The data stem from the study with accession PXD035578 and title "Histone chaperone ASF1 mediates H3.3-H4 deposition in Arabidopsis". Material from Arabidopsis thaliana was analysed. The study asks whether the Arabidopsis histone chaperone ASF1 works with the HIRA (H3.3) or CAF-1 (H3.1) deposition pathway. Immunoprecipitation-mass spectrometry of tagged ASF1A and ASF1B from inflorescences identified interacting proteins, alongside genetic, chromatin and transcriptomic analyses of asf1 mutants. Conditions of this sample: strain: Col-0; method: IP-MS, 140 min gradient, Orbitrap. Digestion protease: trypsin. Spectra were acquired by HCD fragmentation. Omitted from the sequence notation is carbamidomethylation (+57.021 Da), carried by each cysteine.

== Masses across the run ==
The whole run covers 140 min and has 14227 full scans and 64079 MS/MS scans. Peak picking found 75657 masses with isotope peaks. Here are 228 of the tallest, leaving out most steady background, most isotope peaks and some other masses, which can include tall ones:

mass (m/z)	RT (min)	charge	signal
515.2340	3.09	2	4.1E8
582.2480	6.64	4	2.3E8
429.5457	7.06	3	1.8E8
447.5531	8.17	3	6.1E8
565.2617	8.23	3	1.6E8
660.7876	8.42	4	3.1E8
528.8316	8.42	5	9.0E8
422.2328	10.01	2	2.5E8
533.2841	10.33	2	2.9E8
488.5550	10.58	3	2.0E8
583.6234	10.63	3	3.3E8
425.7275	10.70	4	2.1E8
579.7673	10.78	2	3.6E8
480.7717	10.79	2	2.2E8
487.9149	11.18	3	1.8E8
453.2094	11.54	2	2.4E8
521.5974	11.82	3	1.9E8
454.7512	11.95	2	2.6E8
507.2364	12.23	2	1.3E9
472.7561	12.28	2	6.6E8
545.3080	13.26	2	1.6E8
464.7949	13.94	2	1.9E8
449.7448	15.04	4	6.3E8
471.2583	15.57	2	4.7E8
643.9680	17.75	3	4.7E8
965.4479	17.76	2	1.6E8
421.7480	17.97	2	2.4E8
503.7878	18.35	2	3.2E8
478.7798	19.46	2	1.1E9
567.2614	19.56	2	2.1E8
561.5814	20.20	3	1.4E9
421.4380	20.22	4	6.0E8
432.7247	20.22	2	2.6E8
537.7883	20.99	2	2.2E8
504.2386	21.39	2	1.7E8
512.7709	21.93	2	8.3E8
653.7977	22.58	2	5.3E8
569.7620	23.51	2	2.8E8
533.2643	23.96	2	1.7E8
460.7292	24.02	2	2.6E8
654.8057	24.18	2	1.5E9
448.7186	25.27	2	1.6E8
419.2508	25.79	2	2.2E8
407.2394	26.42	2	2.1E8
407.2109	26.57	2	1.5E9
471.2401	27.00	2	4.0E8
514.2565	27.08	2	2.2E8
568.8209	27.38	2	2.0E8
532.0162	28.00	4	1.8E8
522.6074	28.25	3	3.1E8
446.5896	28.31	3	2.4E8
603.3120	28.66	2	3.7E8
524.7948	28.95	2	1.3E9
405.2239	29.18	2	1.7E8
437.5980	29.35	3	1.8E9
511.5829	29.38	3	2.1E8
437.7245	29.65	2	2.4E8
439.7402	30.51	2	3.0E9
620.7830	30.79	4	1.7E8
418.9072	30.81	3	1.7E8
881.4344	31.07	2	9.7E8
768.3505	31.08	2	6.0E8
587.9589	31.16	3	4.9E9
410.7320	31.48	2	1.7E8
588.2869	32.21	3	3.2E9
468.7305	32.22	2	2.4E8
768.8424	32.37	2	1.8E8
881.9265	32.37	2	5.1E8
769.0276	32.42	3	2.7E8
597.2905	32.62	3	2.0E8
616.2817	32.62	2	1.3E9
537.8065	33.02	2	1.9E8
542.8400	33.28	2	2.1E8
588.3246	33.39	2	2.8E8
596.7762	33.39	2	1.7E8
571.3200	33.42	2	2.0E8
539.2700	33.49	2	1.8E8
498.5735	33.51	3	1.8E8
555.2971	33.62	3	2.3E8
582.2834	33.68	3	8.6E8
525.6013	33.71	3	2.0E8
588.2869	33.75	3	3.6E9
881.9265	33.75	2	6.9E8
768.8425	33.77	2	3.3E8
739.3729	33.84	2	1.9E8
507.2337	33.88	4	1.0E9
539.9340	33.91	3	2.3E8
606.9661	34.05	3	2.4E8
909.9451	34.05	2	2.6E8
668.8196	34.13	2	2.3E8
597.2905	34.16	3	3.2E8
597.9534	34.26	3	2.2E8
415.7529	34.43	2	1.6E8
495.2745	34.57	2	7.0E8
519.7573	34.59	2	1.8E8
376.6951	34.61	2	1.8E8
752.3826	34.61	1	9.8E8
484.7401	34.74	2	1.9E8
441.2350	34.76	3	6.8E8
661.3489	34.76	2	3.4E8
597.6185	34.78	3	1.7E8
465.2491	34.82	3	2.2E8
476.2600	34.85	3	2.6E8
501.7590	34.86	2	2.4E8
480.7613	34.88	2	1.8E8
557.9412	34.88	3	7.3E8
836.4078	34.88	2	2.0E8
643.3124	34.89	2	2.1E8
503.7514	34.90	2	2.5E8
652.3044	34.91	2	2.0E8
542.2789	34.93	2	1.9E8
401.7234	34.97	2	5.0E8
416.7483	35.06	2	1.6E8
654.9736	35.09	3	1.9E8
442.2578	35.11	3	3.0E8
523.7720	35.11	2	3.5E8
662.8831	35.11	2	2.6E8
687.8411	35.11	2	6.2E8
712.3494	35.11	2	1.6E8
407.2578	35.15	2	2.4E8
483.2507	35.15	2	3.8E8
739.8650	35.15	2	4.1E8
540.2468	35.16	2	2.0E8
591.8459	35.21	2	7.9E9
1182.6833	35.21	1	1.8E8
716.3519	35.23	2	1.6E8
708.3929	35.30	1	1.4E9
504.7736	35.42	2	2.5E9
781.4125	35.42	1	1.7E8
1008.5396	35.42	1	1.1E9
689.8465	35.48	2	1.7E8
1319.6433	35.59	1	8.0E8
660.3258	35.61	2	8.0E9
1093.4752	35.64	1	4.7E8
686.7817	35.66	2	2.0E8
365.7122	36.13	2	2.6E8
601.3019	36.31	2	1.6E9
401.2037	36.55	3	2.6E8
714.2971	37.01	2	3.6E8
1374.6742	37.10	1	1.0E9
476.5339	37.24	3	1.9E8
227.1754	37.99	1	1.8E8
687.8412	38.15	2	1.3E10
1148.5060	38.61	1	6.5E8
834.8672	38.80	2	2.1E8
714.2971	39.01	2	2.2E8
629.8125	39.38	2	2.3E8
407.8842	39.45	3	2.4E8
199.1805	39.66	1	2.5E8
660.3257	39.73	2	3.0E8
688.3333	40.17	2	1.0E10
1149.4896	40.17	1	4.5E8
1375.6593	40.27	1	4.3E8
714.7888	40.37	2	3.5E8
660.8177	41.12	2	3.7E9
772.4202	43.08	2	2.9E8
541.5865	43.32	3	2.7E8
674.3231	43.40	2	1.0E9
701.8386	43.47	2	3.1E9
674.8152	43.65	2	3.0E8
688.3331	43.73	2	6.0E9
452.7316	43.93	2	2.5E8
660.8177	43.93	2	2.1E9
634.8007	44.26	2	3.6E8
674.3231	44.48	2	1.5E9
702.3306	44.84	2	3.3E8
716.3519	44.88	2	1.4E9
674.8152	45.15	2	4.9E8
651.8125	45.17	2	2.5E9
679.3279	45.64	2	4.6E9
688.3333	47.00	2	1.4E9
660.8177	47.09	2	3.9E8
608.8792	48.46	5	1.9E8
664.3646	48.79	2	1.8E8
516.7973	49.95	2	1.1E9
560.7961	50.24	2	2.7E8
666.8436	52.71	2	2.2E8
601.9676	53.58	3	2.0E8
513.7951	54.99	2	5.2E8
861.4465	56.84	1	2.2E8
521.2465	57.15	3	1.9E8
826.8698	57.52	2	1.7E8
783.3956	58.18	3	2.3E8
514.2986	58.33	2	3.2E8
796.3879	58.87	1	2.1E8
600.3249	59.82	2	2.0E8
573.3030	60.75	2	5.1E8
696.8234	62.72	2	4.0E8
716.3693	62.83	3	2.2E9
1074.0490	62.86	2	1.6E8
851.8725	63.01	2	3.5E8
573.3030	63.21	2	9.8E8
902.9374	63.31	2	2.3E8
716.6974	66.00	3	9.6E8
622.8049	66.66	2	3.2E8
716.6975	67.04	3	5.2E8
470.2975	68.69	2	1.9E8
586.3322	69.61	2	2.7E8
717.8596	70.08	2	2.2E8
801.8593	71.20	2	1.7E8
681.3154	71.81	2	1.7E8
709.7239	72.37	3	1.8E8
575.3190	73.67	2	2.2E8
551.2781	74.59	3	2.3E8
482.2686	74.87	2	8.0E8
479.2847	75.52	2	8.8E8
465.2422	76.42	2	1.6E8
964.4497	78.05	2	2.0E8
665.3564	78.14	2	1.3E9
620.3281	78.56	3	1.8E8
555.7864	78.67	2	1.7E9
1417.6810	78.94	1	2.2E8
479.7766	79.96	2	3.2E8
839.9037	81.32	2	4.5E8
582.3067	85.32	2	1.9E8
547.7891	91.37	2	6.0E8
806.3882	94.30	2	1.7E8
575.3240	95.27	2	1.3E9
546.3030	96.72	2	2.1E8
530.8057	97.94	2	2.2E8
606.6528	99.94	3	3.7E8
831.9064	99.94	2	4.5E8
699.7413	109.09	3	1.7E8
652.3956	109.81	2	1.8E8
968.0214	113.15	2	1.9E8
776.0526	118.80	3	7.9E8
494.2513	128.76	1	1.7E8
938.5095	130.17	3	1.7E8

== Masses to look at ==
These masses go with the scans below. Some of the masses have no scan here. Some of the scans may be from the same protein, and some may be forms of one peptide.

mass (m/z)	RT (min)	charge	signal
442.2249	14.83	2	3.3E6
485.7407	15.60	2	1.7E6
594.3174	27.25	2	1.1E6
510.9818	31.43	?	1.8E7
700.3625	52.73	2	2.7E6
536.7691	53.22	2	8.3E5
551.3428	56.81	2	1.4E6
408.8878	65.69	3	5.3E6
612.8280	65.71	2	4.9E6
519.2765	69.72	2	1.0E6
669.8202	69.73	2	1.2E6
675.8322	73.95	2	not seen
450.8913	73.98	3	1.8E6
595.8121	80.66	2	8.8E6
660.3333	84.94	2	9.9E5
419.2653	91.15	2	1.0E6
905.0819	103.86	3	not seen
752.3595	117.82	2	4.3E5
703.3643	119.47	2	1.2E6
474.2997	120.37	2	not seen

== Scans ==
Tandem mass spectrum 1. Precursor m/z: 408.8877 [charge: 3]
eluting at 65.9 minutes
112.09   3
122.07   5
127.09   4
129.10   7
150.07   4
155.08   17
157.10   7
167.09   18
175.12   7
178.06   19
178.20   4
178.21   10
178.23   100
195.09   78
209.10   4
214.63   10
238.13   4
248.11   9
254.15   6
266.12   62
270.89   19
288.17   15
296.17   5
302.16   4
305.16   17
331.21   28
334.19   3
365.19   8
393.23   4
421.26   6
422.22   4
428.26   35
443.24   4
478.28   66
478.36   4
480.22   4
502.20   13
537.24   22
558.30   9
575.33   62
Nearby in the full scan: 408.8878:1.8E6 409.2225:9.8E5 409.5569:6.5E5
Candidate peptides:
1) GHAVGDIPGVRF | high
Matched peaks:
195.09,b2
478.28,y4
575.33,y5
266.12,b3
537.24,b6
167.09,a2
155.08,internal PG
305.16,y2-17
288.17,y5^2
558.30,y5-17
248.11,b3-18
365.19,b4
157.10,internal VG
129.10,internal VG-28
421.26,y3
254.15,internal PGV
422.22,b5
127.09,internal PG-28
238.13,a3
209.10,internal HA
112.09,immonium R-17

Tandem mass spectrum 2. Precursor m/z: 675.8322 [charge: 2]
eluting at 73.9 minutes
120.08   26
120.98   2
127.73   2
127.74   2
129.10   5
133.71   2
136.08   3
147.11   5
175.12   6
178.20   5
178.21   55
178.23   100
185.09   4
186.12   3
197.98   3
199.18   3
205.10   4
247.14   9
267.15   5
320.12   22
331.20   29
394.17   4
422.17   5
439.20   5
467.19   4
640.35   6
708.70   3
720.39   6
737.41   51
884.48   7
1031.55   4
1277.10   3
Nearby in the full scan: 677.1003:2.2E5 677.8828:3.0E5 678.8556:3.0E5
Candidate peptides:
1) FGDFFPGTGHIR | high
Matched peaks:
737.41,y7
120.08,immonium F
320.12,b3
884.48,y8
720.39,y7-17
640.35,y6
175.12,y1
439.20,a4
205.10,b2
467.19,b4

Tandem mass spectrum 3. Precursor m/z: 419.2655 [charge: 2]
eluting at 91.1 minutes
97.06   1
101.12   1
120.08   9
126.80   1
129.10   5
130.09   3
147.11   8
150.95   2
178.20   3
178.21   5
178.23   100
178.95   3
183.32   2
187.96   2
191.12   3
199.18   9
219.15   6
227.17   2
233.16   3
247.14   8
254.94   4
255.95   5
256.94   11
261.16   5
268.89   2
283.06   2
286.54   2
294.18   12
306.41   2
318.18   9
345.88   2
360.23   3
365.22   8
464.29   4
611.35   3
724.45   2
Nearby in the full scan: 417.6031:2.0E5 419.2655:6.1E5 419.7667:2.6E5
Candidate peptides:
1) ILFVAFK | high
Matched peaks:
294.18,y2
318.18,internal FVA
199.18,a2
120.08,immonium F
147.11,y1
365.22,y3
129.10,y1-18
464.29,y4
360.23,internal LFV
611.35,y5
130.09,y1-17
227.17,b2

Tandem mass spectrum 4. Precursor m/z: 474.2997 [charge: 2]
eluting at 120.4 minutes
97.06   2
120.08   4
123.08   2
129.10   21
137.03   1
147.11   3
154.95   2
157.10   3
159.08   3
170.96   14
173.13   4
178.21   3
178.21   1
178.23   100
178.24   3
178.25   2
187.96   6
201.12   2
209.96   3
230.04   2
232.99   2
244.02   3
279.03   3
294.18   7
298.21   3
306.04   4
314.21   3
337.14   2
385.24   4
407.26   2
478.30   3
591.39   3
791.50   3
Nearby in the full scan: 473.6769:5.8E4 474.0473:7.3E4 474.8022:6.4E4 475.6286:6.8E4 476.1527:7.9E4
Candidate peptides:
1) GVSLLALFK | fairly high
Matched peaks:
129.10,a2
294.18,y2
120.08,immonium F
385.24,internal SLLA
791.50,y7
298.21,internal LLA
314.21,internal SLL
147.11,y1
478.30,y4
591.39,y5
157.10,b2
407.26,y3

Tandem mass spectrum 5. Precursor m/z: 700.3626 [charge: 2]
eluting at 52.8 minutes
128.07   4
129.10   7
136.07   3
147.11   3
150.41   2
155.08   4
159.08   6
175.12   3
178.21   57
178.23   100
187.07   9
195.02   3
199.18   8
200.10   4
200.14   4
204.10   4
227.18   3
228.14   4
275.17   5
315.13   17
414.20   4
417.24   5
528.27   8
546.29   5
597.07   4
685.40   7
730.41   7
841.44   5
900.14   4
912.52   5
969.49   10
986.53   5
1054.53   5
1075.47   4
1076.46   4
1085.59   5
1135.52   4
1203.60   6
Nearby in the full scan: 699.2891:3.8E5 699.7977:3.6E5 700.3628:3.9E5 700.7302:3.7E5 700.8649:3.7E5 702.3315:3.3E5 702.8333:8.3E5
Candidate peptides:
1) DAQVQQAIEAAQK | high
Matched peaks:
315.13,b3
969.49,y9-17
187.07,b2
528.27,y5-18
730.41,y7
129.10,y1-18
159.08,a2
1085.59,y10
417.24,y4
986.53,y9
546.29,y5
275.17,y2
1054.53,b10
841.44,y8-17
414.20,b4
147.11,y1

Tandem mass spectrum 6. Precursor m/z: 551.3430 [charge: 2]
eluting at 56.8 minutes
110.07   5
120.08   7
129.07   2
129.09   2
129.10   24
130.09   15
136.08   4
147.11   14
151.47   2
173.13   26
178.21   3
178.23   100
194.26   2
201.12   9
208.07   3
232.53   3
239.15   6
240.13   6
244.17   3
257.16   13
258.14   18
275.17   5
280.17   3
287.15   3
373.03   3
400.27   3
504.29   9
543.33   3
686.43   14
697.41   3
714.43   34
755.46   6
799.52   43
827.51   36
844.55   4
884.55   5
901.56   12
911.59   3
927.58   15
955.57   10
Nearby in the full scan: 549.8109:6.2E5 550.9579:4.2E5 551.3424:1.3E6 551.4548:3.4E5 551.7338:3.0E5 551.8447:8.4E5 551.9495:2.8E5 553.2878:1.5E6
Candidate peptides:
1) SLFRPLIQK | high
Matched peaks:
799.52,a7
827.51,b7
714.43,b6
173.13,a2
129.10,y1-18
258.14,y2-17
130.09,y1-17
927.58,a8
147.11,y1
686.43,a6
257.16,y2-18
901.56,y7
955.57,b8
201.12,b2
504.29,b4
120.08,immonium F
884.55,y7-17
275.17,y2
697.41,b6-17

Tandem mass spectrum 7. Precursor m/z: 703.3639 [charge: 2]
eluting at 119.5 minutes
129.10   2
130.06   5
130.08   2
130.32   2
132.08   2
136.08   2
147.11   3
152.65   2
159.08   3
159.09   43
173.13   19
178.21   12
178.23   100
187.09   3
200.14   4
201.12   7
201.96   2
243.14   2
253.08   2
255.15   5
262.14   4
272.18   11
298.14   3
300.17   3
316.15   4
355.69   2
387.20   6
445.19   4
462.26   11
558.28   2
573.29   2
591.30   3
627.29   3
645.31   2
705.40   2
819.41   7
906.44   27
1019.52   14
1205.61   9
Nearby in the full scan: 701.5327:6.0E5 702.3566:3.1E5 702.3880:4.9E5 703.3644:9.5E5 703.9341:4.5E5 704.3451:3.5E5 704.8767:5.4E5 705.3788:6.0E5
Candidate peptides:
1) SLWLSDLESLDK | high
Matched peaks:
159.09,immonium W
906.44,y8
173.13,a2
1019.52,y9
272.18,internal LW-28
462.26,y4
1205.61,y10
201.12,b2
819.41,y7
387.20,b3
262.14,y2
316.15,internal LSD
445.19,internal SDLE
591.30,y5
300.17,internal LW
147.11,y1
298.14,internal LSD-18
243.14,internal LE
573.29,y5-18
130.08,y1-17
129.10,y1-18

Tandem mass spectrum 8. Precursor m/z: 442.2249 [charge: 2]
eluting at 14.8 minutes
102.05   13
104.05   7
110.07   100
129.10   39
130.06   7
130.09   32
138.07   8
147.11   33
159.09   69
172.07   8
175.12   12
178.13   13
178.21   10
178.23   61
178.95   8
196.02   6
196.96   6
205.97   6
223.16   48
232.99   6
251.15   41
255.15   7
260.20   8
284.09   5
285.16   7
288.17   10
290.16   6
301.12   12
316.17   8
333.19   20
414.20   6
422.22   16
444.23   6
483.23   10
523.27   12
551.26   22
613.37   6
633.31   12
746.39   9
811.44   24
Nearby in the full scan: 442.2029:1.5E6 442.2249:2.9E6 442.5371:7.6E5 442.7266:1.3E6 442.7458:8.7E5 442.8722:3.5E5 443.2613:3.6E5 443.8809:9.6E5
Candidate peptides:
1) HLGNEWK | high
Matched peaks:
110.07,immonium H
159.09,immonium W
223.16,a2
251.15,b2
129.10,y1-18
147.11,y1
130.09,y1-17
551.26,b5
333.19,y2
422.22,b4
102.05,immonium E
633.31,y5
301.12,internal GNE
523.27,a5
746.39,y6
172.07,internal GN
316.17,y2-17
285.16,internal LGN
290.16,b3-18
414.20,internal LGNE
444.23,y3-18

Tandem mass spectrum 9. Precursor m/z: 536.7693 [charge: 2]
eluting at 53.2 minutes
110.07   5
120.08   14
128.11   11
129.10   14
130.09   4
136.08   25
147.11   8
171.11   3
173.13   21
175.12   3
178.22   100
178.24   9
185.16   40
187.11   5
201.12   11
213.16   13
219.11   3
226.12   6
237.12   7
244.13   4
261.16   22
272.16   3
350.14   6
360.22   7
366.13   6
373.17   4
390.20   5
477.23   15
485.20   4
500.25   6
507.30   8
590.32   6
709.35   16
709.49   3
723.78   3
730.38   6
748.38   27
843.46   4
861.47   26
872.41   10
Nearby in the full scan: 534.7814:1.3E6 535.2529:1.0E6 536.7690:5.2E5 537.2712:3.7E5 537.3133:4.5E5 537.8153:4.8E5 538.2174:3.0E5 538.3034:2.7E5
Candidate peptides:
1) VTYSDFVNK | high
Matched peaks:
136.08,immonium Y
261.16,y2
173.13,a2
709.35,y6
120.08,immonium F
129.10,y1-18
201.12,b2
872.41,y7
507.30,y4
147.11,y1
360.22,y3
350.14,internal SDF
366.13,internal YSD
244.13,y2-17
130.09,y1-17
Likely interfering peptide: LVIGTLSQDK (2+), giving b2 213.16, y3 390.20, y4 477.23, y5 590.32, y7 748.38, y8 861.47

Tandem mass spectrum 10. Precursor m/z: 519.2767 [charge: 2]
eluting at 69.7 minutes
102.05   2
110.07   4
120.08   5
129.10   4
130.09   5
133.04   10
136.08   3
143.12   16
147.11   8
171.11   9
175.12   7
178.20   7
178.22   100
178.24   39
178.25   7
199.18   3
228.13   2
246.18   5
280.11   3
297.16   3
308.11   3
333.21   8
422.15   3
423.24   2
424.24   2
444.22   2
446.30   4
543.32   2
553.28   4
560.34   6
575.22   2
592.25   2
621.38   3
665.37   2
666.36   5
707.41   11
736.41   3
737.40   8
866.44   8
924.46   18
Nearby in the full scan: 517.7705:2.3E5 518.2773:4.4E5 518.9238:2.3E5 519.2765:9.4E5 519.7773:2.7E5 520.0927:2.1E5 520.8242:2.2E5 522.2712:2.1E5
Candidate peptides:
1) LGCFNLSVK | high
Matched peaks:
924.46,y8
143.12,a2
707.41,y6
133.04,immonium C(cam)
171.11,b2
333.21,y3
147.11,y1
560.34,y5
120.08,immonium F
130.09,y1-17
246.18,y2
129.10,y1-18
446.30,y4
422.15,internal CFN
575.22,b5-17
592.25,b5
543.32,y5-17

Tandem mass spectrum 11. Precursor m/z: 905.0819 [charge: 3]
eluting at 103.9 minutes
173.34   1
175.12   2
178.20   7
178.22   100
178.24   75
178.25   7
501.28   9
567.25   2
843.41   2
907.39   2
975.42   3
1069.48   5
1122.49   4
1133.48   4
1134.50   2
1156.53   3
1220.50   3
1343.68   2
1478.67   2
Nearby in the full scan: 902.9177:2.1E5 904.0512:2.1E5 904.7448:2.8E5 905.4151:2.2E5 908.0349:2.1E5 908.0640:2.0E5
Candidate peptides:
1) FHSPEYVDFLASVSPESM(ox)GDPSAAR picked at isotope +1 | fairly high
Matched peaks:
501.28,y5
1069.48,y11-64
1133.48,y11
1122.49,b9
975.42,b8
1220.50,y12
175.12,y1
567.25,y11^2
907.39,y9

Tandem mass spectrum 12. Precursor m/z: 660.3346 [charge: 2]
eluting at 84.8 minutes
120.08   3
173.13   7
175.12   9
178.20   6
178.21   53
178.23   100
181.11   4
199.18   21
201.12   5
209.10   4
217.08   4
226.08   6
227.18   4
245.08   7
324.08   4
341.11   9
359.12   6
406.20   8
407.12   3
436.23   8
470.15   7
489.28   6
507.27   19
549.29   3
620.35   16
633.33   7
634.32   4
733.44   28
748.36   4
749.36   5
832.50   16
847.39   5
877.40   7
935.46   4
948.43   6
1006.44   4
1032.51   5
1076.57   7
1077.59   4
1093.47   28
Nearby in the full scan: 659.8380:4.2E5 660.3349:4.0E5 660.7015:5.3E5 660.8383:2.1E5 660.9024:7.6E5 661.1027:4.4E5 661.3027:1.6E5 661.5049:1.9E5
Candidate peptides:
1) ENDEVLIAGFGR | high
Matched peaks:
733.44,y7
507.27,y5
832.50,y8
620.35,y6
341.11,b3-18
175.12,y1
436.23,y4
1076.57,y10
470.15,b4-18
226.08,b2-18
359.12,b3
120.08,immonium F

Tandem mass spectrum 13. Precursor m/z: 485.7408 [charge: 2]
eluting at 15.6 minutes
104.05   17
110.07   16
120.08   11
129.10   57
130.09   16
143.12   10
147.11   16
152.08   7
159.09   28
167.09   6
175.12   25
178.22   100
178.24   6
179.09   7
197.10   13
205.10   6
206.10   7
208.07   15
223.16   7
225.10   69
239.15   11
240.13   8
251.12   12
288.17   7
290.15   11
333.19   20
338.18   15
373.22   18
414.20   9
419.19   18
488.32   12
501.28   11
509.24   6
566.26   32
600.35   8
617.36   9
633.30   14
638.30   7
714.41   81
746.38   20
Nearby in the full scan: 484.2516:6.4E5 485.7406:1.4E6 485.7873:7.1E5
Compared with scan 8, the neutral mass is about 87.03 Da heavier. The peaks in common include that scan's y1, y2, y5 and y6. Shifted by that mass: scan 8's b2 to 338.18 (b3 here), b4 to 509.24 (b5 here).
Candidate peptides:
1) SHLGNEWK | high
Matched peaks:
225.10,b2
129.10,y1-18
159.09,immonium W
746.38,y6
333.19,y2
110.07,immonium H
130.09,y1-17
147.11,y1
338.18,b3
633.30,y5
197.10,a2
414.20,internal LGNE
509.24,b5

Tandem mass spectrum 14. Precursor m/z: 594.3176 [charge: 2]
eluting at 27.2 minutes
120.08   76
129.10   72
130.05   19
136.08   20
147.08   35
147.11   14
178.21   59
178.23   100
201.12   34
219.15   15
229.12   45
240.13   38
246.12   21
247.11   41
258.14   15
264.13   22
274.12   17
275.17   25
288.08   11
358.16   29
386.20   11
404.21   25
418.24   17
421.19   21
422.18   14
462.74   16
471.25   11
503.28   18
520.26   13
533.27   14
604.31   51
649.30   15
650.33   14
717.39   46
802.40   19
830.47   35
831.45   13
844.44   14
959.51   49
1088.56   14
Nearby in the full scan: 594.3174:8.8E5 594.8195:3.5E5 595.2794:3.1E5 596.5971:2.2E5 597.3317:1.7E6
Candidate peptides:
1) VEELLADRDK | high
Matched peaks:
129.10,y1-18
604.31,y5
959.51,y8
717.39,y6
229.12,b2
830.47,y7
201.12,a2
358.16,b3
418.24,y3
1088.56,y9
147.11,y1
533.27,y4

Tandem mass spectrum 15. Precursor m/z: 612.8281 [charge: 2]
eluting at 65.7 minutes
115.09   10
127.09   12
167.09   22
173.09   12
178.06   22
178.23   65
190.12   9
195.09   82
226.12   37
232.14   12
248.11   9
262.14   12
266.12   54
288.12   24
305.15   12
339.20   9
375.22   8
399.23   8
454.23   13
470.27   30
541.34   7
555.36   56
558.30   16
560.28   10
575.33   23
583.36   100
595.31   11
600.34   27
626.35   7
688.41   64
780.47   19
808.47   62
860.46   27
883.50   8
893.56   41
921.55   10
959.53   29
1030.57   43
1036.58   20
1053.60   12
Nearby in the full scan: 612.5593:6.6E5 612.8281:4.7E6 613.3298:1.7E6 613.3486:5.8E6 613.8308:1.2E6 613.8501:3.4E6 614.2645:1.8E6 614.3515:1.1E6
Same neutral mass as scan 1, at another charge and at about the same time. The peaks in common include scan 1's b2, b3 and y5.
Candidate peptides:
1) GHAVGDIPGVRF | fairly high
Matched peaks:
195.09,b2
688.41,y6
266.12,b3
1030.57,y10
959.53,y9
860.46,y8
575.33,y5
167.09,a2
558.30,y5-17
248.11,b3-18

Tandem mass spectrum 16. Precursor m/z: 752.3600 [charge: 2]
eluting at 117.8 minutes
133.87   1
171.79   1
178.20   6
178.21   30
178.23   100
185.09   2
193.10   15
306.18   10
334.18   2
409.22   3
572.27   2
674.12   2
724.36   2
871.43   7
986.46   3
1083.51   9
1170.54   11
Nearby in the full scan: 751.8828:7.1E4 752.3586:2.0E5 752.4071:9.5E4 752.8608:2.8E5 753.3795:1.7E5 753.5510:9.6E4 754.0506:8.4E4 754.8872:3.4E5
Candidate peptides: not identified

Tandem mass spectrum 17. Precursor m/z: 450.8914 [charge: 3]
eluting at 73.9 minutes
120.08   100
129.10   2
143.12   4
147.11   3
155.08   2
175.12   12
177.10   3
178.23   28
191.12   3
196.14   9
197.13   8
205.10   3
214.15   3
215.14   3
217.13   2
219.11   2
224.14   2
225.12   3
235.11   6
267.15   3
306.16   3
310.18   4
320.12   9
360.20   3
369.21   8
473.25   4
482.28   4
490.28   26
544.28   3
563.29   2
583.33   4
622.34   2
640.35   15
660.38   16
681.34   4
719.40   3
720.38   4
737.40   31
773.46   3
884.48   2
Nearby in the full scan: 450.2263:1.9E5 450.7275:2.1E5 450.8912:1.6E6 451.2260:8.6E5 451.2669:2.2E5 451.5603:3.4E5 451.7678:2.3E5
Same neutral mass as scan 2, in a different charge state and at about the same time. Recurring here: scan 2's b2, b3, y1, y6 and y7.
Candidate peptides:
1) FGDFFPGTGHIR | high
Matched peaks:
120.08,immonium F
737.40,y7
640.35,y6
175.12,y1
320.12,b3
369.21,y7^2
583.33,y5
482.28,y4
720.38,y7-17
205.10,b2
360.20,y7-18^2
177.10,a2
719.40,y7-18
155.08,internal PG
563.29,internal PGTGHI
622.34,y6-18

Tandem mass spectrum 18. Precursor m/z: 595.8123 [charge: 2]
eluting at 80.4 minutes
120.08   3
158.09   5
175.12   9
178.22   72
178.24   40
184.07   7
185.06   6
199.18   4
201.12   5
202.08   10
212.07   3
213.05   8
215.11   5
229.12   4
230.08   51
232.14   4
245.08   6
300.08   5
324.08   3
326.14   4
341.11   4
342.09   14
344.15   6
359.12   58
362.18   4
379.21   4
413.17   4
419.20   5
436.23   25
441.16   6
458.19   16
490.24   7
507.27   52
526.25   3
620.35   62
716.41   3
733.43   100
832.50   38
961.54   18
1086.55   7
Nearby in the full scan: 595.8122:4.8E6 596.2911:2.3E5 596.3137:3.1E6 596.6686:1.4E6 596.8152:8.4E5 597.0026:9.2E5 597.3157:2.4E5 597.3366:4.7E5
Against scan 12, this peptide measures about 129.04 Da lighter. Recurring here: scan 12's y1, y4, y5, y6, y7 and y8. Shifted by that mass: that scan's b3 to 230.08 (b2 here).
Candidate peptides:
1) NDEVLIAGFGR | high
Matched peaks:
733.43,y7
620.35,y6
359.12,b3
507.27,y5
230.08,b2
832.50,y8
436.23,y4
961.54,y9
458.19,b4
342.09,b3-17
202.08,a2
175.12,y1
213.05,b2-17
490.24,y5-17
344.15,internal DEV
441.16,b4-17
245.08,internal DE
201.12,internal EV-28
158.09,y1-17
215.11,y2-17
419.20,y4-17
326.14,internal DEV-18
362.18,y3-17
229.12,internal EV
341.11,b3-18
232.14,y2
379.21,y3
120.08,immonium F
716.41,y7-17
212.07,b2-18

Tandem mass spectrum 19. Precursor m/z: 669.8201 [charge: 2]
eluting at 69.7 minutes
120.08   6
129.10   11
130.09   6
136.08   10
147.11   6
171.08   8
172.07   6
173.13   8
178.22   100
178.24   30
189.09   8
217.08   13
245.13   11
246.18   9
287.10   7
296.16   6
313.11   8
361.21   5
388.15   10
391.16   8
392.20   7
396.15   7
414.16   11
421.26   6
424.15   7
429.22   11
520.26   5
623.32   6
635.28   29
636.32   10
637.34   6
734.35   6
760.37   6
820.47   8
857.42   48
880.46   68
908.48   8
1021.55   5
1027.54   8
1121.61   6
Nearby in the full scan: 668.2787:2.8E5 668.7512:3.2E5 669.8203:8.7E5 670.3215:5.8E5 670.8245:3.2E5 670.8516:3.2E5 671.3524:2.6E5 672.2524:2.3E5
Candidate peptides:
1) TDNGAPFFQDVK | high
Matched peaks:
880.46,y7
635.28,internal PFFQD
217.08,b2
129.10,y1-18
388.15,b4
246.18,y2
313.11,b3-18
189.09,a2
391.16,internal FQD
392.20,internal PFF
287.10,internal DNG
147.11,y1
120.08,immonium F
734.35,internal PFFQDV
130.09,y1-17
520.26,internal PFFQ
361.21,y3

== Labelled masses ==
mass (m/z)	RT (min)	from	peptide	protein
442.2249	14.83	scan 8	HLGNEWK	RPS23B
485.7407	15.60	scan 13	SHLGNEWK	RPS23B
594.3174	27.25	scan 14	VEELLADRDK	TOP2
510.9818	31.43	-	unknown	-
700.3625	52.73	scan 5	DAQVQQAIEAAQK	TOP2
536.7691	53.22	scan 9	VTYSDFVNK	TOP2
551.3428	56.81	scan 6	SLFRPLIQK	HDA6
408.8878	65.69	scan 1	GHAVGDIPGVRF	RPS23B (or a close relative)
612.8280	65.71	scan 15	GHAVGDIPGVRF	RPS23B (or a close relative)
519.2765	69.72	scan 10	LGCFNLSVK	HDA6
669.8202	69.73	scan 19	TDNGAPFFQDVK	TOP2
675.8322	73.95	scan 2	FGDFFPGTGHIR	HDA6
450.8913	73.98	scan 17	FGDFFPGTGHIR	HDA6
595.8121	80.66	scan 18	NDEVLIAGFGR	RPS23B (or a close relative)
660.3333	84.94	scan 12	ENDEVLIAGFGR	RPS23B (or a close relative)
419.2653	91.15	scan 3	ILFVAFK	TOP2
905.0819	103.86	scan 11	FHSPEYVDFLASVSPESM(ox)GDPSAAR picked at isotope +1	HDA6
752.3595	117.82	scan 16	unknown	-
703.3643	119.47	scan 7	SLWLSDLESLDK	TOP2
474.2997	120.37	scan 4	GVSLLALFK	RPS23B (or a close relative)

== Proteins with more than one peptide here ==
- Scans 1, 4, 8, 12, 13, 15 and 18: 6 peptides of Small ribosomal subunit protein uS12y (RPS23B, P49201). These scans cover residues 30-37, 95-106, 108-119 and 126-134 of its 142 residues. 4 of the peptides could also come from a close relative.
- Scans 2, 6, 10, 11 and 17: 4 peptides of Histone deacetylase 6 (HDA6, Q9FML2). These scans cover residues 77-101, 213-224, 251-259 and 283-291 of its 471 residues.
- Scans 3, 5, 7, 9, 14 and 19: 6 peptides of DNA topoisomerase 2 (TOP2, P30182). These scans cover residues 682-690, 718-724, 937-948, 1133-1142, 1157-1168 and 1177-1189 of its 1473 residues.